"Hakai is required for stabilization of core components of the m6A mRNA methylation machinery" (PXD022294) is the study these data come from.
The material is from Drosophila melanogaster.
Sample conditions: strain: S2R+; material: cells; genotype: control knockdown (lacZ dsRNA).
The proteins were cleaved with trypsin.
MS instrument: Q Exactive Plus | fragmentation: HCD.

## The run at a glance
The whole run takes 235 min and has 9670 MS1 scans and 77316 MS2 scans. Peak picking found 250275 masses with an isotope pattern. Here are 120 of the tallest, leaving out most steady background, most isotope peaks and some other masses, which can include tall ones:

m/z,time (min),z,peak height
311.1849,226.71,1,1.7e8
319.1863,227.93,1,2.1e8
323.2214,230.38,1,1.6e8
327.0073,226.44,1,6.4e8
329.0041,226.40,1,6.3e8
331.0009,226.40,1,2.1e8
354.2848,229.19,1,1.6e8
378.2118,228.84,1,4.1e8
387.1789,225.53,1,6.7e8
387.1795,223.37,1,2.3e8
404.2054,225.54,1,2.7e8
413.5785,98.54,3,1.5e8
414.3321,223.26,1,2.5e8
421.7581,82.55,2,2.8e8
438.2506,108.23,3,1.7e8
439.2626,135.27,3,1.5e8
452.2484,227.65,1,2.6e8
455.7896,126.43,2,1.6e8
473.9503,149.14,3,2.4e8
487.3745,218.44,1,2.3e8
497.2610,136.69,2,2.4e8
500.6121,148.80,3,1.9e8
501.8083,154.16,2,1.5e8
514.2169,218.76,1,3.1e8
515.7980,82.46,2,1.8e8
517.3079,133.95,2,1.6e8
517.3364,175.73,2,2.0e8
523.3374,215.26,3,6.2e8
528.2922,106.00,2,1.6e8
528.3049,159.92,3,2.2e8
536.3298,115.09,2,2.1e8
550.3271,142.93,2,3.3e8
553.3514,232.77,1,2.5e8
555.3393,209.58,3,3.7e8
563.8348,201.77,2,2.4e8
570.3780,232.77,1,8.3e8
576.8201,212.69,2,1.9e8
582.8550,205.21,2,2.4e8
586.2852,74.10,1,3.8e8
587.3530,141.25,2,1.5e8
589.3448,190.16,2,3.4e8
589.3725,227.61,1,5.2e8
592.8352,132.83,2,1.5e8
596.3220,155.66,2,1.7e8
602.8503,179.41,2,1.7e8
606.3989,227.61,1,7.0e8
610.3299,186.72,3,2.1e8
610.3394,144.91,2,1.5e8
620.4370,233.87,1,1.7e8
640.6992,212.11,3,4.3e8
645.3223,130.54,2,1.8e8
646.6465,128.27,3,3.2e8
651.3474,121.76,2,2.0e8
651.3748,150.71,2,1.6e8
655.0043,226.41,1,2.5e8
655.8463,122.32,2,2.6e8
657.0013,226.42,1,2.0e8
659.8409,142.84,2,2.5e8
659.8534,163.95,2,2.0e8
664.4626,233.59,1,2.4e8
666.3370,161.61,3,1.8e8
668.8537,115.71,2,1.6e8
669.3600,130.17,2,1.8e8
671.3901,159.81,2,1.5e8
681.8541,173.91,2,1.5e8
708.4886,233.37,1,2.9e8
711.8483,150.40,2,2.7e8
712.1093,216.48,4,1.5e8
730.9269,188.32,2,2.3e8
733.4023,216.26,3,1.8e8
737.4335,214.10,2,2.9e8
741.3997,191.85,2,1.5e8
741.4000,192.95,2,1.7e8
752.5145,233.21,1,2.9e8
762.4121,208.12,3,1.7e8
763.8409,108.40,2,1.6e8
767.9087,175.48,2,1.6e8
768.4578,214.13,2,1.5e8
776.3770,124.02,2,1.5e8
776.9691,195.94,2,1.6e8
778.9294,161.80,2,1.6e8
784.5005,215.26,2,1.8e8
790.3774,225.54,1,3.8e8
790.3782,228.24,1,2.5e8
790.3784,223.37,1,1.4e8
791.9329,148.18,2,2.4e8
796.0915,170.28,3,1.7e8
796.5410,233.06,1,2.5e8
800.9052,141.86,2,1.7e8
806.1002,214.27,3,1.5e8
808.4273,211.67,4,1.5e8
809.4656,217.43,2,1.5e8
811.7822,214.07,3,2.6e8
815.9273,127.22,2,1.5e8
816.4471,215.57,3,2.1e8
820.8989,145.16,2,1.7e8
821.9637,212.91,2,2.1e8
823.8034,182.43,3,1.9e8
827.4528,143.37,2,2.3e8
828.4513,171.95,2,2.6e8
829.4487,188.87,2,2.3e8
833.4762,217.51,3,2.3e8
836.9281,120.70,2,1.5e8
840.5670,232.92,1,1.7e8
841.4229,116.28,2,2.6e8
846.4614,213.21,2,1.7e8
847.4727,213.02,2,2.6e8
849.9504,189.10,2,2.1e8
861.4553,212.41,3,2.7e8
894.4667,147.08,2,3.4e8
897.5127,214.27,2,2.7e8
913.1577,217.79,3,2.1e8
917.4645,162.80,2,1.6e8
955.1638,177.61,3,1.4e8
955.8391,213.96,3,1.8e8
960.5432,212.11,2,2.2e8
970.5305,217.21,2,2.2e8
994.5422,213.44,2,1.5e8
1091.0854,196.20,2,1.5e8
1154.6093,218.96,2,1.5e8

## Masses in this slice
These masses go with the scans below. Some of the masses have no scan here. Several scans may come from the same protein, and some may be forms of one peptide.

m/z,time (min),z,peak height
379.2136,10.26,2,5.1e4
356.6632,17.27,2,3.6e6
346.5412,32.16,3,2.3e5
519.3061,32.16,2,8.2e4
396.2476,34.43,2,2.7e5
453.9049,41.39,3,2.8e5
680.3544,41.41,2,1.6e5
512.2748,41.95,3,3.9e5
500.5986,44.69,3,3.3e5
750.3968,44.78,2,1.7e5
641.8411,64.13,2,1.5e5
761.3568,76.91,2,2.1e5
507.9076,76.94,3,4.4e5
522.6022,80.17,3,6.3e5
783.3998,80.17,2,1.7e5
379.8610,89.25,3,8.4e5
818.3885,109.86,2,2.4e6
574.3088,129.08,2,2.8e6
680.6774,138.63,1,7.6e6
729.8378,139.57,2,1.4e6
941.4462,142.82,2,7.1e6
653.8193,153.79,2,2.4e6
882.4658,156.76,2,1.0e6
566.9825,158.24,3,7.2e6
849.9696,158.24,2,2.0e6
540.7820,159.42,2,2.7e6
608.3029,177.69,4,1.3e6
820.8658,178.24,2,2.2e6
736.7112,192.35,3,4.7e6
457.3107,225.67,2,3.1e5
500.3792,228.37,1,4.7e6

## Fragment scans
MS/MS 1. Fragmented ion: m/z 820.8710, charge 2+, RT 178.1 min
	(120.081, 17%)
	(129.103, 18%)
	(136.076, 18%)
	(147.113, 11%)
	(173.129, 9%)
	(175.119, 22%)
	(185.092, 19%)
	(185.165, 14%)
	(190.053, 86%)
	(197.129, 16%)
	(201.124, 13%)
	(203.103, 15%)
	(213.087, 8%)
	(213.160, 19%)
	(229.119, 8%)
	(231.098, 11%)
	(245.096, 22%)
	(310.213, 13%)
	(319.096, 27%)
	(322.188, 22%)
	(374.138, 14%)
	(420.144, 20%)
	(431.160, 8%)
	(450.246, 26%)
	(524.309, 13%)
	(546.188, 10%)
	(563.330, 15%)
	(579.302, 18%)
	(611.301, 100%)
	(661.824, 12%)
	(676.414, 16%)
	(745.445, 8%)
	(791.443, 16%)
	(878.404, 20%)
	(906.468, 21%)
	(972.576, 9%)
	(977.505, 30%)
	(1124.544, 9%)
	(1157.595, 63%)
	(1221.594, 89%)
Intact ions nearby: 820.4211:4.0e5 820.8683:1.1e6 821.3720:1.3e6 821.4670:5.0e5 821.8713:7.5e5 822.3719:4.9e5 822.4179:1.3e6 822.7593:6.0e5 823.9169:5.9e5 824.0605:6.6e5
Marked peaks: 175.12 y1 +R, 322.19 y2 +F, 450.25 y3 +Q, 563.33 y4 +L, 676.41 y5 +L, 791.44 y6 +D, 906.47 y7 +D, 977.51 y8 +A, 1124.54 y9 +M[Oxidation], 1221.59 y10 +P, 611.30 y10 2+, 661.82 y11 2+ +T, 190.05 b1 +[Acetyl]-M[Oxidation], 319.10 b2 +E, 420.14 b3 +T, 1157.60 y10-CH4SO, 579.30 y10-CH4SO 2+, 201.12 int DL-CO, 203.10 int ET-CO, 213.09 int ET-H2O, 229.12 int DL, 231.10 int ET, 245.10 int PM[Oxidation], 431.16 int PM[Oxidation]AD, 546.19 int PM[Oxidation]ADD, 120.08 F immonium
Proposed peptide: [Acetyl]-M[Oxidation]ETPM[Oxidation]ADDLLQFR
Chance of being right: 99%
Protein: Protein YIPF (Dmel\CG4645, Q9VYI1)

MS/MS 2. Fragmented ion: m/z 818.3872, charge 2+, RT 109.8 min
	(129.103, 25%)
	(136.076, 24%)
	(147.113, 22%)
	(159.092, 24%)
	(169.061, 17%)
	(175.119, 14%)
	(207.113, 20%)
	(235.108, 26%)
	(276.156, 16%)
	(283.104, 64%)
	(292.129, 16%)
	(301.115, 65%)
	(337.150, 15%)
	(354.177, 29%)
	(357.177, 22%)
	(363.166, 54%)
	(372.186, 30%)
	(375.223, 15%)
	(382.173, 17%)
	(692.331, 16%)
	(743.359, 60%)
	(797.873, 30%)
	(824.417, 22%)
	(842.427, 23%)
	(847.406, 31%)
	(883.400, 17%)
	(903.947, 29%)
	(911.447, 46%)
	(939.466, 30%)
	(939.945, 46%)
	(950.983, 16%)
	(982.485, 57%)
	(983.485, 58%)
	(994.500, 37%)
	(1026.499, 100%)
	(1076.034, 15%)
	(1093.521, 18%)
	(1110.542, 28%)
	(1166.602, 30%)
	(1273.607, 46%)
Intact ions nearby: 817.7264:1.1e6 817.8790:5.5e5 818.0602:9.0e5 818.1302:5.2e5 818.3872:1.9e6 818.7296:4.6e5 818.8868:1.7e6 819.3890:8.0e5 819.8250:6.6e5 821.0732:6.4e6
Marked peaks: 147.11 y1 +K, 824.42 y7, 911.45 y8 +S, 982.49 y9 +A, 1110.54 y10 +Q, 1273.61 y11 +Y, 235.11 b2 +YA, 363.17 b3 +Q, 129.10 y1-H2O, 1093.52 y10-NH3, 692.33 y12-H2O 2+, 207.11 a2, 136.08 Y immonium, 983.49 y9 isotope
Proposed peptide: YAQYQASSFQDSLK
Chance of being right: 99%
Protein: LD02225p (Utx, Q9VL07)

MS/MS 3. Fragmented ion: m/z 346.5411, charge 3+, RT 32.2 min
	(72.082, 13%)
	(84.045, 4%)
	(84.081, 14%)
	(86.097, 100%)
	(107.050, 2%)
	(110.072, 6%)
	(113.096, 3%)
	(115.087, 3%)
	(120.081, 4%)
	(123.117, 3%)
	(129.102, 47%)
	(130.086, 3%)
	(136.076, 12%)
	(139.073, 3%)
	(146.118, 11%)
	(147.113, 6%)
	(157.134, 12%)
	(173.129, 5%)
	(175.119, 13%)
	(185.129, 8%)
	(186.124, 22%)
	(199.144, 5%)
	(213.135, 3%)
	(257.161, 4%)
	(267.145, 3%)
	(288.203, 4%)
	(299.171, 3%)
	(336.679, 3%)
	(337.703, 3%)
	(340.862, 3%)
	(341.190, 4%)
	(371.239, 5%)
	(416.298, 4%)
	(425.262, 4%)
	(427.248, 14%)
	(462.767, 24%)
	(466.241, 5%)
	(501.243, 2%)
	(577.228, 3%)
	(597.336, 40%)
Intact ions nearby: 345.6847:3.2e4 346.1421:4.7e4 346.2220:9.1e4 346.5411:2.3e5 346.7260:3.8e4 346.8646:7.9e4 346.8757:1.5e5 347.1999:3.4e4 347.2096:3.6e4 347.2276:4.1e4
Marked peaks: 175.12 y1 +R, 371.24 y3 +PV, 186.12 y3 2+, 597.34 y5 +PE, 299.17 y5 2+, 427.25 y8 2+ +AGK, 462.77 y9 2+ +A, 185.13 b2 +IA, 257.16 y2-NH3, 157.13 a2, 72.08 V immonium, 84.05 E-H2O immonium, 84.08 K-NH3 immonium, 86.10 L/I immonium
Proposed peptide: IAAGKPEPVR
Chance of being right: 99%
Protein: Protein partner of snf, isoform B (pps, A0A0B4K6G3)

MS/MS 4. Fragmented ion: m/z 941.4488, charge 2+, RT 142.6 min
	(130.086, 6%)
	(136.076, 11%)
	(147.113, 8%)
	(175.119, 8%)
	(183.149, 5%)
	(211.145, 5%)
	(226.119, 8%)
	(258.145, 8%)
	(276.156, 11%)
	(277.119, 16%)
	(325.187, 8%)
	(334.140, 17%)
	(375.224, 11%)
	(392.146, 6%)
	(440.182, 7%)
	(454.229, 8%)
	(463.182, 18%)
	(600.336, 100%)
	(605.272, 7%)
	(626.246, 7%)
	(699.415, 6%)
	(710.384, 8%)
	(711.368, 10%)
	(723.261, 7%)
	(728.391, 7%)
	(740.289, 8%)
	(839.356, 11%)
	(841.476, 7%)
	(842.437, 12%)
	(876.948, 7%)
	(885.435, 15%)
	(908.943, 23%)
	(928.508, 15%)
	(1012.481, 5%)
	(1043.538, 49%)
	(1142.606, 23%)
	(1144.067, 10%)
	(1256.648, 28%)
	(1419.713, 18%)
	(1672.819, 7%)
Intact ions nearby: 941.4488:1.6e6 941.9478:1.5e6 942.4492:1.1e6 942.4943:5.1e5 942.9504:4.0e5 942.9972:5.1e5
Marked peaks: nothing assigned
Proposed peptide: none found

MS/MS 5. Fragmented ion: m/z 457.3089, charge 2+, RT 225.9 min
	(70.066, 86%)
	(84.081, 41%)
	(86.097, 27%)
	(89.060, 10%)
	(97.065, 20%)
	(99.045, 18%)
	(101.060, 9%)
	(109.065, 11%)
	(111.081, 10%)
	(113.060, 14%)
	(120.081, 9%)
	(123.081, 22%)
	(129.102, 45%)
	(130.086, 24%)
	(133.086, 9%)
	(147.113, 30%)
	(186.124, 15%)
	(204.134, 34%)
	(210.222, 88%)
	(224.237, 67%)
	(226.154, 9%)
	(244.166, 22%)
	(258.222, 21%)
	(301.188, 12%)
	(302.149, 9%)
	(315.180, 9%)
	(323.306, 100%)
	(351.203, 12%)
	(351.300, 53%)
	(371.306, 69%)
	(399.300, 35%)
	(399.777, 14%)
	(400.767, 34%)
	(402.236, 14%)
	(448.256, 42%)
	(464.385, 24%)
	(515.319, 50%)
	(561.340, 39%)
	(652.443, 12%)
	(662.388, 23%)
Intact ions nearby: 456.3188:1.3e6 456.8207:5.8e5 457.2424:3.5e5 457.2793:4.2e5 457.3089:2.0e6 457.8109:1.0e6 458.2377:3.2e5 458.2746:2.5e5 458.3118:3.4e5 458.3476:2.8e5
Marked peaks: nothing assigned
Proposed peptide: unassigned

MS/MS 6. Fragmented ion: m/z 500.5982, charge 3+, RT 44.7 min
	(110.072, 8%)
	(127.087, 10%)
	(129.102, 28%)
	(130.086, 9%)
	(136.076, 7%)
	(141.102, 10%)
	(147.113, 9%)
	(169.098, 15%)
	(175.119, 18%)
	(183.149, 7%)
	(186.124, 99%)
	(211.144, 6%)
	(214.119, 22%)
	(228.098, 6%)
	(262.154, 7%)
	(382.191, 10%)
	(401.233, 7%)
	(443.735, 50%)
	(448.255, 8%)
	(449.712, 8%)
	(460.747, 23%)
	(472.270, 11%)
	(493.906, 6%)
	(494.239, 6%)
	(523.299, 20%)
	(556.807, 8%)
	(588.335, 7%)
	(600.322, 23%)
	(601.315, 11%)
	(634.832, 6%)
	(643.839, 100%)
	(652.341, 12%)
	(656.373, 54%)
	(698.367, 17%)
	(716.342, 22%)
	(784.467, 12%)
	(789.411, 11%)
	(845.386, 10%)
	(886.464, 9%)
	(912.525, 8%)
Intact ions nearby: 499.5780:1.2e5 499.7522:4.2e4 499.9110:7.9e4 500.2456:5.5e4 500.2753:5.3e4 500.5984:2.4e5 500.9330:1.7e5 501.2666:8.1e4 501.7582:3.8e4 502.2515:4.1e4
Marked peaks: 175.12 y1 +R, 656.37 y6, 784.47 y7 +K, 912.53 y8 +Q, 556.81 y10 2+ +AE, 600.32 y11 2+ +S, 643.84 y12 2+ +S, 214.12 b2 +NV, 448.26 y8-NH3 2+, 634.83 y12-H2O 2+, 186.12 a2, 183.15 int PI-CO, 211.14 int PI
Proposed peptide: NVSSAEQKPIEAAR
Chance of being right: 99%
Protein: Ubiquitin carboxyl-terminal hydrolase (Usp20-33, Q8MSP3)

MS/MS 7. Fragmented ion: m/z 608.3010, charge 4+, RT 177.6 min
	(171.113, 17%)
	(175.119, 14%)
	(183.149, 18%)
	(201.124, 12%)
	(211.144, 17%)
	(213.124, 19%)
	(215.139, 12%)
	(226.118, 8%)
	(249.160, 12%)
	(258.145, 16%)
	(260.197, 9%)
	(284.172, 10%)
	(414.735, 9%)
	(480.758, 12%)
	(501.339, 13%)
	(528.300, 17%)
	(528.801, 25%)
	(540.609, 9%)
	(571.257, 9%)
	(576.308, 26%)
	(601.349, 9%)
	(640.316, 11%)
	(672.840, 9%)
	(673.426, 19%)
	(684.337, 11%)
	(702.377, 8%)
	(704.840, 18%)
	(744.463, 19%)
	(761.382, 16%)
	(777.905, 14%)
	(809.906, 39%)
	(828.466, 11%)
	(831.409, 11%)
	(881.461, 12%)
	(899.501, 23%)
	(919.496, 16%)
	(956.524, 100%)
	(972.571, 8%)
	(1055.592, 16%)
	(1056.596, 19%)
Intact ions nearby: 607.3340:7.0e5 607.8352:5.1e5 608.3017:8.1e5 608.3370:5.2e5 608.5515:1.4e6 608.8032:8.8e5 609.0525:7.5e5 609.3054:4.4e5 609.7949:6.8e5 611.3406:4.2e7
Marked peaks: 284.17 y2 +HK, 480.76 y7 2+, 640.32 y10 2+ +GFD, 704.84 y11 2+ +E, 761.38 y12 2+ +L, 809.91 y13 2+ +P, 201.12 b2 +IS, 672.84 y11-CH4SO 2+, 777.91 y13-CH4SO 2+
Proposed peptide: ISSDVYFPLEGFDM[Oxidation]RPYIHK
Chance of being right: 90%
Protein: Ubiquitin carboxyl-terminal hydrolase (Usp20-33, Q8MSP3)
Probable co-eluting peptide: SAVGGC[Nethylmaleimide]LGAILK, 2+, precursor 607.33. Ions: 258.15 b3, 260.20 y2, 501.34 y5, 899.50 y8, 956.52 y9, 1055.59 y10

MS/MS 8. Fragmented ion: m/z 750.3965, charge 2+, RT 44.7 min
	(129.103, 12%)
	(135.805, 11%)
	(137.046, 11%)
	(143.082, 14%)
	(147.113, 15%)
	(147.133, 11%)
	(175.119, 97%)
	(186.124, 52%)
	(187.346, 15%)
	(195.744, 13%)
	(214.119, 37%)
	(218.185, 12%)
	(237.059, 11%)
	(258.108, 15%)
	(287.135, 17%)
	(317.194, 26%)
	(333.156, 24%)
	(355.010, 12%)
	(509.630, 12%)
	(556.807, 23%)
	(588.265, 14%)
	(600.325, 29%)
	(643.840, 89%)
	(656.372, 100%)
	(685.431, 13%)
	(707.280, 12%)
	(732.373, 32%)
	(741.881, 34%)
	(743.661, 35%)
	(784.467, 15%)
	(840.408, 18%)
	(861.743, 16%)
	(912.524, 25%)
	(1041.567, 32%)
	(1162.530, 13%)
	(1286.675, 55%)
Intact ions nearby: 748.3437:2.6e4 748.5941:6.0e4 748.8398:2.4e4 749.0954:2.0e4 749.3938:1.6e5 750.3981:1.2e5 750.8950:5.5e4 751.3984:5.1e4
Same neutral mass as scan 6, in a different charge state and at about the same time. Shared peaks include scan 6's b2, y1, y6, y7, y8, y10 2+, y11 2+ and y12 2+.
Marked peaks: 175.12 y1 +R, 317.19 y3 +AA, 656.37 y6 +PIE, 784.47 y7 +K, 912.52 y8 +Q, 1041.57 y9 +E, 556.81 y10 2+ +A, 600.33 y11 2+ +S, 1286.68 y12 +S, 643.84 y12 2+, 214.12 b2 +NV, 588.27 b6, 186.12 a2, 741.88 p-NH3 2+, 143.08 int AA, 258.11 int EQ
Proposed peptide: NVSSAEQKPIEAAR
Chance of being right: 99%
Protein: Ubiquitin carboxyl-terminal hydrolase (Usp20-33, Q8MSP3)

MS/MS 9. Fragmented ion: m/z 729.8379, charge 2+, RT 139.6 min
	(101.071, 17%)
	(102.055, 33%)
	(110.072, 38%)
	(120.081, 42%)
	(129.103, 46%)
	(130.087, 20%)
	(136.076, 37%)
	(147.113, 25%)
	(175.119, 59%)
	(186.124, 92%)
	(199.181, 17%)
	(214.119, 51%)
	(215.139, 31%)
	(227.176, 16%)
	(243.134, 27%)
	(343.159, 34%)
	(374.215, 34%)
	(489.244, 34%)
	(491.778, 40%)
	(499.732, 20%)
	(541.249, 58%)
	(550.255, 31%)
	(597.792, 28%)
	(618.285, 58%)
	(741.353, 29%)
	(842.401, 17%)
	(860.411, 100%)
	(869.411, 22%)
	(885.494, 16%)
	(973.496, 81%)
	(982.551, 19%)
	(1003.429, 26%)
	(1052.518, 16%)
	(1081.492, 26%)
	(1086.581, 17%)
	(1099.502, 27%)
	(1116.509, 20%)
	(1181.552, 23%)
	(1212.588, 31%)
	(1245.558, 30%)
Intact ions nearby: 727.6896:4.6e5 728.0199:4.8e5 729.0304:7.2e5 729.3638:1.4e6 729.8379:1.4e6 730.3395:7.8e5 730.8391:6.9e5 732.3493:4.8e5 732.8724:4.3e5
Marked peaks: 175.12 y1 +R, 1003.43 y8, 1116.51 y9 +L, 1245.56 y10 +E, 214.12 b2 +NV, 343.16 b3 +E, 1052.52 y9-CH4SO, 1181.55 y10-CH4SO, 186.12 a2, 102.06 E immonium, 120.08 F immonium
Proposed peptide: NVELEM[Oxidation]FNSFGR
Chance of being right: 90%
Protein: Protein partner of snf, isoform B (pps, A0A0B4K6G3)

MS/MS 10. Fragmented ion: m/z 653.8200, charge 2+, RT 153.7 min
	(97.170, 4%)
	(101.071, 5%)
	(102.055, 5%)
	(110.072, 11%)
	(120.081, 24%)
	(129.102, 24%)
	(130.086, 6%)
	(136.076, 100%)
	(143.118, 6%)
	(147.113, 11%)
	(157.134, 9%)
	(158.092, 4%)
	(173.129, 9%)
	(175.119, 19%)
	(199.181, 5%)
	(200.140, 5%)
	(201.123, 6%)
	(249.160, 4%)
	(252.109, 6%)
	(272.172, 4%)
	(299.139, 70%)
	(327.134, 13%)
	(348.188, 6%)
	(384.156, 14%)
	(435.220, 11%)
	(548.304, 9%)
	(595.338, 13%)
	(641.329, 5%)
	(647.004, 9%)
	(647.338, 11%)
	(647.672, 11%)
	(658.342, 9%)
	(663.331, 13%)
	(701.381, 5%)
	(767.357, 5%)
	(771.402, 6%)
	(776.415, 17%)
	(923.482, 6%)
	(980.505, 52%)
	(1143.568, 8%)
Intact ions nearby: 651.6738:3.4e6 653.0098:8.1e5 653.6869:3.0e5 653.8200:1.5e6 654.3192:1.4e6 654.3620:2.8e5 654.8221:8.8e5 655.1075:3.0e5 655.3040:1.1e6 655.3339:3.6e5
Marked peaks: 147.11 y1 +K, 348.19 y3 +NS, 435.22 y4 +S, 548.30 y5 +L, 663.33 y6 +D, 776.42 y7 +L, 923.48 y8 +F, 980.51 y9 +G, 1143.57 y10 +Y, 327.13 b2 +YY, 384.16 b3 +G, 129.10 y1-H2O, 130.09 y1-NH3, 299.14 a2, 173.13 int LS-CO, 201.12 int LS, 120.08 F immonium, 136.08 Y immonium
Proposed peptide: YYGFLDLSNSK
Chance of being right: 99%
Protein: LD02225p (Utx, Q9VL07)

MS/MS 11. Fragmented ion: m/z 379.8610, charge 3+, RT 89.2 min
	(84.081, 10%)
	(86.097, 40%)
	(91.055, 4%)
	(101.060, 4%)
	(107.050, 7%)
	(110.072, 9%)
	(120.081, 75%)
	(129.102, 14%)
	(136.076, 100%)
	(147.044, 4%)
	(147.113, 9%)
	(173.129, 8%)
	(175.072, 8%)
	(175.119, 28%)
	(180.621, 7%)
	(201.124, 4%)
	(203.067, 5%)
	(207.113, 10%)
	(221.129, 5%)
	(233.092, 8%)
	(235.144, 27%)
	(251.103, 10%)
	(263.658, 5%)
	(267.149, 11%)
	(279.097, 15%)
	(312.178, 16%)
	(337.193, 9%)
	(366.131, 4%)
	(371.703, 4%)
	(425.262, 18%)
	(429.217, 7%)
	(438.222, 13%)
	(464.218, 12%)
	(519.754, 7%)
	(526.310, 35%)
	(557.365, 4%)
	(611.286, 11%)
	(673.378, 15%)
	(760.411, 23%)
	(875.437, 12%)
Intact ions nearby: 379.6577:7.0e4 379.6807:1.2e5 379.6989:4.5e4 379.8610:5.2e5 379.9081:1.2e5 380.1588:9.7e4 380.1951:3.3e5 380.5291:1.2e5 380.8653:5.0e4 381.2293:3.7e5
Marked peaks: 175.12 y1 +R, 312.18 y2 +H, 425.26 y3 +L, 526.31 y4 +T, 263.66 y4 2+, 673.38 y5 +F, 337.19 y5 2+, 760.41 y6 +S, 875.44 y7 +D, 438.22 y7 2+, 519.75 y8 2+ +Y, 371.70 y6-H2O 2+, 429.22 y7-H2O 2+, 235.14 a2, 175.07 int DS-CO, 203.07 int DS, 251.10 int YD-CO, 279.10 int YD, 366.13 int YDS, 86.10 L/I immonium, 110.07 H immonium, 120.08 F immonium, 136.08 Y immonium
Proposed peptide: VYDSFTLHR
Chance of being right: 99%
Protein: LD02225p (Utx, Q9VL07)

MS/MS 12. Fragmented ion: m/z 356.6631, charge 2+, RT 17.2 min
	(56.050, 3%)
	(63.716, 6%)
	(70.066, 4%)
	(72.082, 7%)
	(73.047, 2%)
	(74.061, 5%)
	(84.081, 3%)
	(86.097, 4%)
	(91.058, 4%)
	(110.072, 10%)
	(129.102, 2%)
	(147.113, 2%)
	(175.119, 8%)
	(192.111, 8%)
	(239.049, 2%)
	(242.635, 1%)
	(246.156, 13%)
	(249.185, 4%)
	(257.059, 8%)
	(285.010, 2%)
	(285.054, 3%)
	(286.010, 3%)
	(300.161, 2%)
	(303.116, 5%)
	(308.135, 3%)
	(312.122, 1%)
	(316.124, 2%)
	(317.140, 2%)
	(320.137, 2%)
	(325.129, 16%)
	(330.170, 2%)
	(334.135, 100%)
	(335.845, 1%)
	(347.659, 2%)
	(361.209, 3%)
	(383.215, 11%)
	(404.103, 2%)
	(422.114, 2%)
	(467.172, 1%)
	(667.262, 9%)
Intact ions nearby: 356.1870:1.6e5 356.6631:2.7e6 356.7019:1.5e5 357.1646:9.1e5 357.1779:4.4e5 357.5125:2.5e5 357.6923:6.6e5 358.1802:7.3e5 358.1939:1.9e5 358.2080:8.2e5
Marked peaks: nothing assigned
Proposed peptide: not identified

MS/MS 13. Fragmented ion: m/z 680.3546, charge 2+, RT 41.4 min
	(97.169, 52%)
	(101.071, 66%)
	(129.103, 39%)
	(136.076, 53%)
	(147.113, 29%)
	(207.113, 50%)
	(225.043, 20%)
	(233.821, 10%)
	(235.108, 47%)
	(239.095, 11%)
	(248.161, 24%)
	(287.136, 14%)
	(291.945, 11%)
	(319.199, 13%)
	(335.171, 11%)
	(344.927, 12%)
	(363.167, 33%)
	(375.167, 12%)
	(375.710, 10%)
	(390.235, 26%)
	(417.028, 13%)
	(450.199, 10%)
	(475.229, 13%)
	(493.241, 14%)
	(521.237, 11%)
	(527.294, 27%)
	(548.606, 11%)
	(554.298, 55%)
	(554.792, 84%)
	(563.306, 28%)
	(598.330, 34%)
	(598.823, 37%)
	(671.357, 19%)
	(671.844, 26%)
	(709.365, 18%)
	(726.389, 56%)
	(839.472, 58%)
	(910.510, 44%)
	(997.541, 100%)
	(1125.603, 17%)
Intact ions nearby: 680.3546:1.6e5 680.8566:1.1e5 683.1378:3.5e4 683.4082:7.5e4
Marked peaks: 147.11 y1 +K, 248.16 y2 +T, 319.20 y3 +A, 390.24 y4 +A, 527.29 y5 +H, 598.33 y6 +A, 726.39 y7 +Q, 839.47 y8 +I, 910.51 y9 +A, 997.54 y10 +S, 1125.60 y11 +Q, 563.31 y11 2+, 598.82 y12 2+ +A, 235.11 b2 +YA, 363.17 b3 +Q, 450.20 b4 +S, 521.24 b5 +A, 129.10 y1-H2O, 709.37 y7-NH3, 554.30 y11-H2O 2+, 554.79 y11-NH3 2+, 207.11 a2, 335.17 a3, 493.24 a5, 671.84 p-NH3 2+, 287.14 int AQS, 101.07 Q immonium, 136.08 Y immonium
Proposed peptide: YAQSAIQAHAATK
Chance of being right: 99%
Protein: Protein partner of snf, isoform B (pps, A0A0B4K6G3)

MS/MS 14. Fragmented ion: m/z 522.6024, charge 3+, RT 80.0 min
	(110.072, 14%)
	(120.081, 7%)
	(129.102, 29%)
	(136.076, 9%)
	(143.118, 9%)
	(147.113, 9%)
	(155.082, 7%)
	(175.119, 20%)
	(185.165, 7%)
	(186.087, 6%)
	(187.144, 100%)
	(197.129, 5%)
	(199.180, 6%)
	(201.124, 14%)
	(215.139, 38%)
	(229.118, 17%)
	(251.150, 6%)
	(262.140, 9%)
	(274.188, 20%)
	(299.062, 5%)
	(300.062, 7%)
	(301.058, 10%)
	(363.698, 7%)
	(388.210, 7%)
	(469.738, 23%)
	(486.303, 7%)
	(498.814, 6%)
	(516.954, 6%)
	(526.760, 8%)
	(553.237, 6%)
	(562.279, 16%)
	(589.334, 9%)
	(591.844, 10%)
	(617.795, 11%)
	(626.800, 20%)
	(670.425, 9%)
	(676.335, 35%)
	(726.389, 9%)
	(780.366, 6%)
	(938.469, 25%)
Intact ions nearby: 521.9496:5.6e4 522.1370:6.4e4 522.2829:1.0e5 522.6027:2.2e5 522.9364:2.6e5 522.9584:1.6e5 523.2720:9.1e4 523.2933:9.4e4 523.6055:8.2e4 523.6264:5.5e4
Marked peaks: 175.12 y1 +R, 274.19 y2 +V, 589.33 y5 +SVE, 726.39 y6 +H, 363.70 y6 2+, 938.47 y8 +PD, 469.74 y8 2+, 526.76 y9 2+ +N, 562.28 y10 2+ +A, 626.80 y11 2+ +E, 676.34 y12 2+ +V, 215.14 b2 +TL, 617.80 y11-H2O 2+, 197.13 b2-H2O, 187.14 a2, 186.09 int AN, 201.12 int VE-CO, 229.12 int VE, 110.07 H immonium
Proposed peptide: TLVEANPDHSVEVR
Chance of being right: 99%
Protein: LD02225p (Utx, Q9VL07)

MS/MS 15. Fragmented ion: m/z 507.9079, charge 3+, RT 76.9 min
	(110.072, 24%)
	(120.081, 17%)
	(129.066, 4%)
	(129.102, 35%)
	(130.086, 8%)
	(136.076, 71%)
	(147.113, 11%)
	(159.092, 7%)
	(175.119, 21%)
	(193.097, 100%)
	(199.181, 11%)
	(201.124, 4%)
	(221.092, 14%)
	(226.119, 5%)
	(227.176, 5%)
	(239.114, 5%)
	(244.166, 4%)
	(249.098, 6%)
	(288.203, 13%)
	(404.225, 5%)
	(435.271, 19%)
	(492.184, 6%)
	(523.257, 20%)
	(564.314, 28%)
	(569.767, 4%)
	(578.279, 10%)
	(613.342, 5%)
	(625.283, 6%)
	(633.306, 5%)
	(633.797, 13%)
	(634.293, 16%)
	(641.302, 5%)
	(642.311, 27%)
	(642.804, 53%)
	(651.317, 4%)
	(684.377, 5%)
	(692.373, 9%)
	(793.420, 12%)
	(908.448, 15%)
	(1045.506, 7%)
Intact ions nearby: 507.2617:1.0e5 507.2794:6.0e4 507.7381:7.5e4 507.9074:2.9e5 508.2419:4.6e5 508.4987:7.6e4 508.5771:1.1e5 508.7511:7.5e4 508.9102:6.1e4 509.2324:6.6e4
Marked peaks: 175.12 y1 +R, 288.20 y2 +L, 435.27 y3 +F, 564.31 y4 +E, 692.37 y5 +Q, 793.42 y6 +T, 908.45 y7 +D, 1045.51 y8 +H, 523.26 y8 2+, 651.32 y10 2+ +QQ, 221.09 b2 +GY, 578.28 y9-H2O 2+, 642.31 y10-H2O 2+, 642.80 y10-NH3 2+, 193.10 a2, 110.07 H immonium, 120.08 F immonium, 136.08 Y immonium
Proposed peptide: GYQQHDTQEFLR
Chance of being right: 99%
Protein: Ubiquitin carboxyl-terminal hydrolase (Usp20-33, Q8MSP3)

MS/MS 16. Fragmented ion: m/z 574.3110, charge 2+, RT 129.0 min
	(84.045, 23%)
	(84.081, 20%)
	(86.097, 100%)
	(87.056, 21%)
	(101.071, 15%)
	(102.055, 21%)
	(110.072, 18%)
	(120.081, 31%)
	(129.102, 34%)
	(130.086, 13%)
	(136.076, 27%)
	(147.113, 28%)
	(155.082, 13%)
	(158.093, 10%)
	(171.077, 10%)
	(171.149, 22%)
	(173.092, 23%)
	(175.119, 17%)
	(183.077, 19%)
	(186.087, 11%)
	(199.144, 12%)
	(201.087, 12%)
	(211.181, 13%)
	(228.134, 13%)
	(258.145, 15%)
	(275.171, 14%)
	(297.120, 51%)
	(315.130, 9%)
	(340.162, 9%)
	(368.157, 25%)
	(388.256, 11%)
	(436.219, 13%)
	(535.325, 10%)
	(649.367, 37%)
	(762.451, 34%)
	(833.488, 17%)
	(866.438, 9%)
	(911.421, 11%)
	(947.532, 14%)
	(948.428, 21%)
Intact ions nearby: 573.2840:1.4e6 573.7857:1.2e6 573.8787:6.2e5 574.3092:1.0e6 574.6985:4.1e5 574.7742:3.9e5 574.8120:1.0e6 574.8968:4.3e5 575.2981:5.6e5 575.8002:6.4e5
Marked peaks: 147.11 y1 +K, 275.17 y2 +Q, 388.26 y3 +L, 535.33 y4 +F, 649.37 y5 +N, 762.45 y6 +L, 833.49 y7 +A, 947.53 y8 +N, 201.09 b2 +EA, 315.13 b3 +N, 129.10 y1-H2O, 130.09 y1-NH3, 258.15 y2-NH3, 183.08 b2-H2O, 297.12 b3-H2O, 368.16 b4-H2O, 102.06 a1, 173.09 a2, 158.09 int AN-CO, 186.09 int AN, 228.13 int LN, 84.05 E-H2O immonium, 84.08 K-NH3 immonium, 86.10 L/I immonium, 87.06 N immonium, 101.07 Q immonium, 120.08 F immonium
Proposed peptide: EANALNFLQK
Chance of being right: 99%
Protein: LD02225p (Utx, Q9VL07)

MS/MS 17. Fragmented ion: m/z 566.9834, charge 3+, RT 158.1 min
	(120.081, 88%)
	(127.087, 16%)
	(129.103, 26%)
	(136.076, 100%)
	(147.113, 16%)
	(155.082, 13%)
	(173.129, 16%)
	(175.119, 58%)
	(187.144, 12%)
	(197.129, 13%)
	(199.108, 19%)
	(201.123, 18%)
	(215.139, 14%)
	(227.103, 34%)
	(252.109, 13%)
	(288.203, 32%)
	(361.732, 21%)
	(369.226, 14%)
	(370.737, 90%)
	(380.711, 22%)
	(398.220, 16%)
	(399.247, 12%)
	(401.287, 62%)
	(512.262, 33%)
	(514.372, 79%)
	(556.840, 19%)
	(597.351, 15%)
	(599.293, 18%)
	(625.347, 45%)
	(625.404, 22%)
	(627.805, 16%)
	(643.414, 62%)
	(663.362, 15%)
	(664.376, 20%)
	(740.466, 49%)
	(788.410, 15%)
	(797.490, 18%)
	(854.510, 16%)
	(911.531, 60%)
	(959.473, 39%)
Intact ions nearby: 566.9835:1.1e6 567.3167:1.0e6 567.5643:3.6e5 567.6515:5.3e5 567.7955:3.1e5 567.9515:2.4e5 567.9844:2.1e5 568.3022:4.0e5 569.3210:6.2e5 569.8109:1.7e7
Marked peaks: 175.12 y1 +R, 288.20 y2 +L, 401.29 y3 +I, 514.37 y4 +I, 643.41 y5 +E, 740.47 y6 +P, 370.74 y6 2+, 797.49 y7 +G, 399.25 y7 2+, 854.51 y8 +G, 911.53 y9 +G, 398.22 b3 +FLH, 512.26 b4 +N, 625.35 b5 +I, 788.41 b6 +Y, 959.47 b9 +GGG, 625.40 y5-H2O, 361.73 y6-H2O 2+, 597.35 a5, 127.09 int GP-CO, 155.08 int GP, 199.11 int PE-CO, 227.10 int PE, 252.11 int HN, 120.08 F immonium, 136.08 Y immonium
Proposed peptide: FLHNIYGGGPEIILR
Chance of being right: 99%
Protein: Ubiquitin carboxyl-terminal hydrolase (Usp20-33, Q8MSP3)

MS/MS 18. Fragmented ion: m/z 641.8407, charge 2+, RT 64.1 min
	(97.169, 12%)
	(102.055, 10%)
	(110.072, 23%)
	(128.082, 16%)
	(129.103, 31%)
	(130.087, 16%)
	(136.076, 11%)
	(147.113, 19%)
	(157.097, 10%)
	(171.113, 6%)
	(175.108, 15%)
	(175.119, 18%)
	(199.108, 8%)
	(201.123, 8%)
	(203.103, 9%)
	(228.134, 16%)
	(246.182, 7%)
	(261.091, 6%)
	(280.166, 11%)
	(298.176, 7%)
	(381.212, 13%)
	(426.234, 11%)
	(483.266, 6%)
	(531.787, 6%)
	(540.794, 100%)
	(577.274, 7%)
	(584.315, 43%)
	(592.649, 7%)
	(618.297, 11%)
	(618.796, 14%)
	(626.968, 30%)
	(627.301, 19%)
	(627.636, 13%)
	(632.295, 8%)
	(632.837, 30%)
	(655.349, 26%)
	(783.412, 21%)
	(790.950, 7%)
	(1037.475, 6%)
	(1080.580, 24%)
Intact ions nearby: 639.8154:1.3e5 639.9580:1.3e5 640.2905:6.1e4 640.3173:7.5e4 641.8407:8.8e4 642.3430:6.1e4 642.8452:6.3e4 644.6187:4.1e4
Marked peaks: 175.12 y1 +R, 584.32 y5, 655.35 y6 +A, 783.41 y7 +Q, 1080.58 y10 +PTV, 540.79 y10 2+, 203.10 b2 +TT, 483.27 y9-H2O 2+, 531.79 y10-H2O 2+, 175.11 a2, 632.84 p-H2O 2+, 171.11 int TP-CO, 199.11 int TP, 201.12 int TV, 228.13 int VQ, 280.17 int PTV-H2O, 298.18 int PTV, 426.23 int PTVQ
Proposed peptide: TTPTVQAPTPNR
Chance of being right: 90%
Protein: Protein partner of snf, isoform B (pps, A0A0B4K6G3)

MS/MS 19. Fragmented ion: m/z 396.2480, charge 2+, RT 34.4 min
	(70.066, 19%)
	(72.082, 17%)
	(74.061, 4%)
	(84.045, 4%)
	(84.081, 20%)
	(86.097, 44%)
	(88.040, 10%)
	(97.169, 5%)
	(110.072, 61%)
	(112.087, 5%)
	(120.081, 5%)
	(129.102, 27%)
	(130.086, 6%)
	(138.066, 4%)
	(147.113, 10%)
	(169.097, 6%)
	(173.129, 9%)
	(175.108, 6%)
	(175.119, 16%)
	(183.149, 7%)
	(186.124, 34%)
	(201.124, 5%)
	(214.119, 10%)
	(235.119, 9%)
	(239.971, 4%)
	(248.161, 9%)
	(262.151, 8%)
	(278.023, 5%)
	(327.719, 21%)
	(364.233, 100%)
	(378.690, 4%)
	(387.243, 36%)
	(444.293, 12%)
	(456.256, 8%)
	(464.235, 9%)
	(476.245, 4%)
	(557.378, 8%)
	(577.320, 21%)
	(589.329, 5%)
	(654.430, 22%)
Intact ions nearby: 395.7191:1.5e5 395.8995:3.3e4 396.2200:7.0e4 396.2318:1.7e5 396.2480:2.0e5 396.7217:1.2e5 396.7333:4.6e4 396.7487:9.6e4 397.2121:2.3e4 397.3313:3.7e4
Marked peaks: 175.12 y1 +R, 444.29 y4 +AVV, 557.38 y5 +I, 654.43 y6 +P, 327.72 y6 2+, 235.12 b2 +HP, 387.24 p-H2O 2+, 70.07 P immonium, 72.08 V immonium, 86.10 L/I immonium, 110.07 H immonium, 112.09 R-NH3 immonium
Proposed peptide: HPIAVVR
Chance of being right: 95%
Protein: LD02225p (Utx, Q9VL07)

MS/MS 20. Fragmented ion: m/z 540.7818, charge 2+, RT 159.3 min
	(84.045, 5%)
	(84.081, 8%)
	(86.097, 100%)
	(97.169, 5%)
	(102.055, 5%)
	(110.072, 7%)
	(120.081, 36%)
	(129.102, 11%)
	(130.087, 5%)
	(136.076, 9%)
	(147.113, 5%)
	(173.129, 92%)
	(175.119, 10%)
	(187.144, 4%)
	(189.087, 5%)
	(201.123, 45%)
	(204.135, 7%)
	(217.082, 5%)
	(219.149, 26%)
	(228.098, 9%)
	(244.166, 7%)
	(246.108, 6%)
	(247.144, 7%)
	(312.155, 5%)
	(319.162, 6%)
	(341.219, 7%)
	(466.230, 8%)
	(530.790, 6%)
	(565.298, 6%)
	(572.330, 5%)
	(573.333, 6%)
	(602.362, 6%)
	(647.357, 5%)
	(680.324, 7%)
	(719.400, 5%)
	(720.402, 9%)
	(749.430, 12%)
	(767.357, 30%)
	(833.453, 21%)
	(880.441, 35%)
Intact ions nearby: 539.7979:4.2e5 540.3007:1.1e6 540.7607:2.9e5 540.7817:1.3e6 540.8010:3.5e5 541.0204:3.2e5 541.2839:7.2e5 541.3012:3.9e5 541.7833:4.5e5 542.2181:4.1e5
Marked peaks: 147.11 y1 +K, 204.14 y2 +G, 319.16 y3 +D, 466.23 y4 +F, 565.30 y5 +V, 680.32 y6 +D, 767.36 y7 +S, 880.44 y8 +I, 201.12 b2 +SI, 129.10 y1-H2O, 130.09 y1-NH3, 173.13 a2, 219.15 int VF-CO, 247.14 int VF, 84.08 K-NH3 immonium, 86.10 L/I immonium, 120.08 F immonium
Proposed peptide: SIISDVFDGK
Chance of being right: 99%
Protein: Ubiquitin carboxyl-terminal hydrolase (Usp20-33, Q8MSP3)

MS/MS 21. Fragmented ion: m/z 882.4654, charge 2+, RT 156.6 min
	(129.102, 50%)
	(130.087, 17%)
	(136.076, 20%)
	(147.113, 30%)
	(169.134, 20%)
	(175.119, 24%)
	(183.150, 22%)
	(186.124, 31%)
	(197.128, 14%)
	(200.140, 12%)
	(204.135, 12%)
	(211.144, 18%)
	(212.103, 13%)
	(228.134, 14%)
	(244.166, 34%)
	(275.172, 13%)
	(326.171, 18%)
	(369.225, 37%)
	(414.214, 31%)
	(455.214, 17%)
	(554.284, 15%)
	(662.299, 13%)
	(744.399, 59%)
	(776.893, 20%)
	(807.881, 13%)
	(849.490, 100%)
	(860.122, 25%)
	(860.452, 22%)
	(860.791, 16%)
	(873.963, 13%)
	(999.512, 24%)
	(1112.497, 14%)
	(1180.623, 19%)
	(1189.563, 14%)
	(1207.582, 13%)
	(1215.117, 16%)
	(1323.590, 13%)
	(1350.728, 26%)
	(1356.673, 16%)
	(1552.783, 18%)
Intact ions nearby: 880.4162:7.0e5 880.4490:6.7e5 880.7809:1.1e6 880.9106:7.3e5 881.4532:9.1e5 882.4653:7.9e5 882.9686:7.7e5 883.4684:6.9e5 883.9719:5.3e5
Marked peaks: 147.11 y1 +K, 1180.62 y11, 1350.73 y13 +GL, 744.40 y14 2+ +H, 414.21 b3 +YLH, 129.10 y1-H2O, 130.09 y1-NH3, 873.96 p-NH3 2+, 136.08 Y immonium
Proposed peptide: YLHGLTTSSLWSGTLK
Chance of being right: 90%
Protein: Protein partner of snf, isoform B (pps, A0A0B4K6G3)

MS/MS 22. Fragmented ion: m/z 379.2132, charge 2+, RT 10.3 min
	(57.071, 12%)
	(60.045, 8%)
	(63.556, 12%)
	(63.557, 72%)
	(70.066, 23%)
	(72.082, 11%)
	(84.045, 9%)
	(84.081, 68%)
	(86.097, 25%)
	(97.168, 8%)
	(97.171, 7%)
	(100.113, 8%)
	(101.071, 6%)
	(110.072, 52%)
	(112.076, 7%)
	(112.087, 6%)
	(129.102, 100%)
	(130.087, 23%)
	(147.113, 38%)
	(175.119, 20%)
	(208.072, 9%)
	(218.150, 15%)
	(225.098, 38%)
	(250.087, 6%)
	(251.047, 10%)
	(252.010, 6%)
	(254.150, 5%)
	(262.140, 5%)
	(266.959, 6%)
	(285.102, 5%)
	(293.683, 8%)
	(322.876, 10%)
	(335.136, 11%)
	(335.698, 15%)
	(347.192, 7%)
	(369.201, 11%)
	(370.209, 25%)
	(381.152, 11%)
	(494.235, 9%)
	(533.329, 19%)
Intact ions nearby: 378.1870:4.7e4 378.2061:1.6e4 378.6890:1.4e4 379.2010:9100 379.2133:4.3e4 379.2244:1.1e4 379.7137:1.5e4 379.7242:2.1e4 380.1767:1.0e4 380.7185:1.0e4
Marked peaks: 147.11 y1 +K, 218.15 y2 +A, 533.33 y5 +TTI, 335.70 y6 2+ +H, 225.10 b2 +SH, 129.10 y1-H2O, 130.09 y1-NH3, 60.05 a1, 370.21 p-H2O 2+, 84.08 K-NH3 immonium, 86.10 L/I immonium, 110.07 H immonium
Proposed peptide: SHTTIAK
Chance of being right: 75%
Not ruled out: none of these (25%)
Protein: LD02225p (Utx, Q9VL07), if the peptide is right

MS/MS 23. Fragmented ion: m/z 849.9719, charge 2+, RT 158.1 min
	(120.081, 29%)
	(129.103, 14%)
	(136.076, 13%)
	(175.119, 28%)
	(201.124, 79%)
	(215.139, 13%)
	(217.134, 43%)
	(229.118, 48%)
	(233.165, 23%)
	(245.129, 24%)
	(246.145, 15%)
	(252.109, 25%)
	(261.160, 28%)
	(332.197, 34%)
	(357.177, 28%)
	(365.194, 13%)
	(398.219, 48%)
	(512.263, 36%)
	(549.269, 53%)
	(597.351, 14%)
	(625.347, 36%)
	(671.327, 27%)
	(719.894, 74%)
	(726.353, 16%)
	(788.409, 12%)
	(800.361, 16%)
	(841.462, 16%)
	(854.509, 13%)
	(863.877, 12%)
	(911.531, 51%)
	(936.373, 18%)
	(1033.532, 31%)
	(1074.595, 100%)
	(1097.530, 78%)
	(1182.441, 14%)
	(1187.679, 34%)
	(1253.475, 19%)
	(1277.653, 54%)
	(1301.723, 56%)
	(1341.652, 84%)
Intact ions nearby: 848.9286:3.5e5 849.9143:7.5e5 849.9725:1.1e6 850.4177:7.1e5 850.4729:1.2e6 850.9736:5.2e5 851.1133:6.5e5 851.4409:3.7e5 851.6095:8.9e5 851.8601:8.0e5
The same neutral mass as scan 17, at another charge and at about the same time. Recurring here: scan 17's b3, b4, b5, b6, y1, y8 and y9.
Marked peaks: 175.12 y1 +R, 854.51 y8, 911.53 y9 +G, 1074.60 y10 +Y, 1187.68 y11 +I, 1301.72 y12 +N, 719.89 y13 2+ +H, 261.16 b2 +FL, 398.22 b3 +H, 512.26 b4 +N, 625.35 b5 +I, 788.41 b6 +Y, 233.17 a2, 597.35 a5, 841.46 p-NH3 2+, 252.11 int HN, 365.19 int LHN, 120.08 F immonium, 136.08 Y immonium
Proposed peptide: FLHNIYGGGPEIILR
Chance of being right: 99%
Protein: Ubiquitin carboxyl-terminal hydrolase (Usp20-33, Q8MSP3)
Probable co-eluting peptide: DLQPFPTVESM[Oxidation]VYR, 2+, precursor 849.41. Ions: 229.12 b2, 357.18 b3, 800.36 y6, 1097.53 y9, 1341.65 y11

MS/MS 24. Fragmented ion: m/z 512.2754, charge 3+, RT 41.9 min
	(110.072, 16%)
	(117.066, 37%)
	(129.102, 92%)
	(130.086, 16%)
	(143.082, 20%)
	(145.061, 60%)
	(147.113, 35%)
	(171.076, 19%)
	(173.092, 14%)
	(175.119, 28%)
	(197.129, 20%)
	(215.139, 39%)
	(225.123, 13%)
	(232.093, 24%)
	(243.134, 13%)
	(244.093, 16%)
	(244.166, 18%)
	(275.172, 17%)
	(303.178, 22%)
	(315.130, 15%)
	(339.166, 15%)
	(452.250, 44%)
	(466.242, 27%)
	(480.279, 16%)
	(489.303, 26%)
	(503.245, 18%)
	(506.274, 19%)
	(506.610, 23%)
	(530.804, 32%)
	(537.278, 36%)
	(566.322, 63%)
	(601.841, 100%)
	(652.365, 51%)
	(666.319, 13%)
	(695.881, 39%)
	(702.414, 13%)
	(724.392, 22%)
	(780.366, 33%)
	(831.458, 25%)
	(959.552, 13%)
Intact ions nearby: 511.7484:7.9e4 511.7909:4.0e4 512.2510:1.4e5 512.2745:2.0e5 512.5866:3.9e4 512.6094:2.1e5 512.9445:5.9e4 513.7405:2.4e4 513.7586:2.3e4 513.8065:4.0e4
Marked peaks: 147.11 y1 +K, 275.17 y2 +Q, 489.30 y4 +TL, 702.41 y6 +NV, 831.46 y7 +E, 959.55 y8 +K, 480.28 y8 2+, 530.80 y9 2+ +T, 566.32 y10 2+ +A, 601.84 y11 2+ +A, 652.37 y12 2+ +T, 695.88 y13 2+ +S, 724.39 y14 2+ +G, 145.06 b2 +SG, 232.09 b3 +S, 129.10 y1-H2O, 130.09 y1-NH3, 315.13 b4-H2O, 117.07 a2, 506.27 p-H2O 3+, 143.08 int AA, 173.09 int TA, 197.13 int TL-H2O, 215.14 int TL, 244.09 int EN, 506.61 p-H2O 3+ isotope
Proposed peptide: SGSTAATKENVTLQK
Chance of being right: 99%
Protein: Ubiquitin carboxyl-terminal hydrolase (Usp20-33, Q8MSP3)

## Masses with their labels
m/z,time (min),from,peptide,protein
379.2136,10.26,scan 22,SHTTIAK (uncertain),"Utx, if the peptide is right"
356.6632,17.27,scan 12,unlabelled,-
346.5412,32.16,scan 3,IAAGKPEPVR,pps
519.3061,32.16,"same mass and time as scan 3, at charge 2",IAAGKPEPVR,pps
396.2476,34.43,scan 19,HPIAVVR,Utx
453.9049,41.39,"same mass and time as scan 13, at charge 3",YAQSAIQAHAATK,pps
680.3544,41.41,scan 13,YAQSAIQAHAATK,pps
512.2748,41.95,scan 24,SGSTAATKENVTLQK,Usp20-33
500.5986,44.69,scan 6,NVSSAEQKPIEAAR,Usp20-33
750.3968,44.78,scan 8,NVSSAEQKPIEAAR,Usp20-33
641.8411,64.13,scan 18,TTPTVQAPTPNR,pps
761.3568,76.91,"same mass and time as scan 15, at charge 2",GYQQHDTQEFLR,Usp20-33
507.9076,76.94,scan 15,GYQQHDTQEFLR,Usp20-33
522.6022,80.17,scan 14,TLVEANPDHSVEVR,Utx
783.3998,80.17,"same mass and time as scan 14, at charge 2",TLVEANPDHSVEVR,Utx
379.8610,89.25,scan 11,VYDSFTLHR,Utx
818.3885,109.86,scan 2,YAQYQASSFQDSLK,Utx
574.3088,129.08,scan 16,EANALNFLQK,Utx
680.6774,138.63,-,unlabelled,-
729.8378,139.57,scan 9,NVELEM[Oxidation]FNSFGR,pps
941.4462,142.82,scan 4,unlabelled,-
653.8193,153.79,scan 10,YYGFLDLSNSK,Utx
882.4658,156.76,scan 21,YLHGLTTSSLWSGTLK,pps
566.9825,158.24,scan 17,FLHNIYGGGPEIILR,Usp20-33
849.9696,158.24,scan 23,FLHNIYGGGPEIILR,Usp20-33
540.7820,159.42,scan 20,SIISDVFDGK,Usp20-33
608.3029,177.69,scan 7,ISSDVYFPLEGFDM[Oxidation]RPYIHK,Usp20-33
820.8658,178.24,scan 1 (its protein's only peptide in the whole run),[Acetyl]-M[Oxidation]ETPM[Oxidation]ADDLLQFR,Protein YIPF (Q9VYI1) (rests on one peptide)
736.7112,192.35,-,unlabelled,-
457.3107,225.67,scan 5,unlabelled,-
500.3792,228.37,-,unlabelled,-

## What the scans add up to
- Scans 2, 10, 11, 14, 16 and 19: 6 peptides of LD02225p (Utx, Q9VL07). These scans cover residues 19-29, 288-297, 690-696, 713-726, 760-773 and 1120-1128 of its 1136 residues. Scan 22 may belong here too.
- Scans 3, 9, 13, 18 and 21: 5 peptides of Protein partner of snf, isoform B (pps, A0A0B4K6G3). These scans cover residues 1091-1103, 1256-1277, 1321-1332 and 1613-1628 of its 2018 residues.
- Scans 6, 7, 8, 15, 17, 20, 23 and 24: 6 peptides of Ubiquitin carboxyl-terminal hydrolase (Usp20-33, Q8MSP3). These scans cover residues 186-197, 308-331, 470-489, 750-764 and 960-974 of its 990 residues.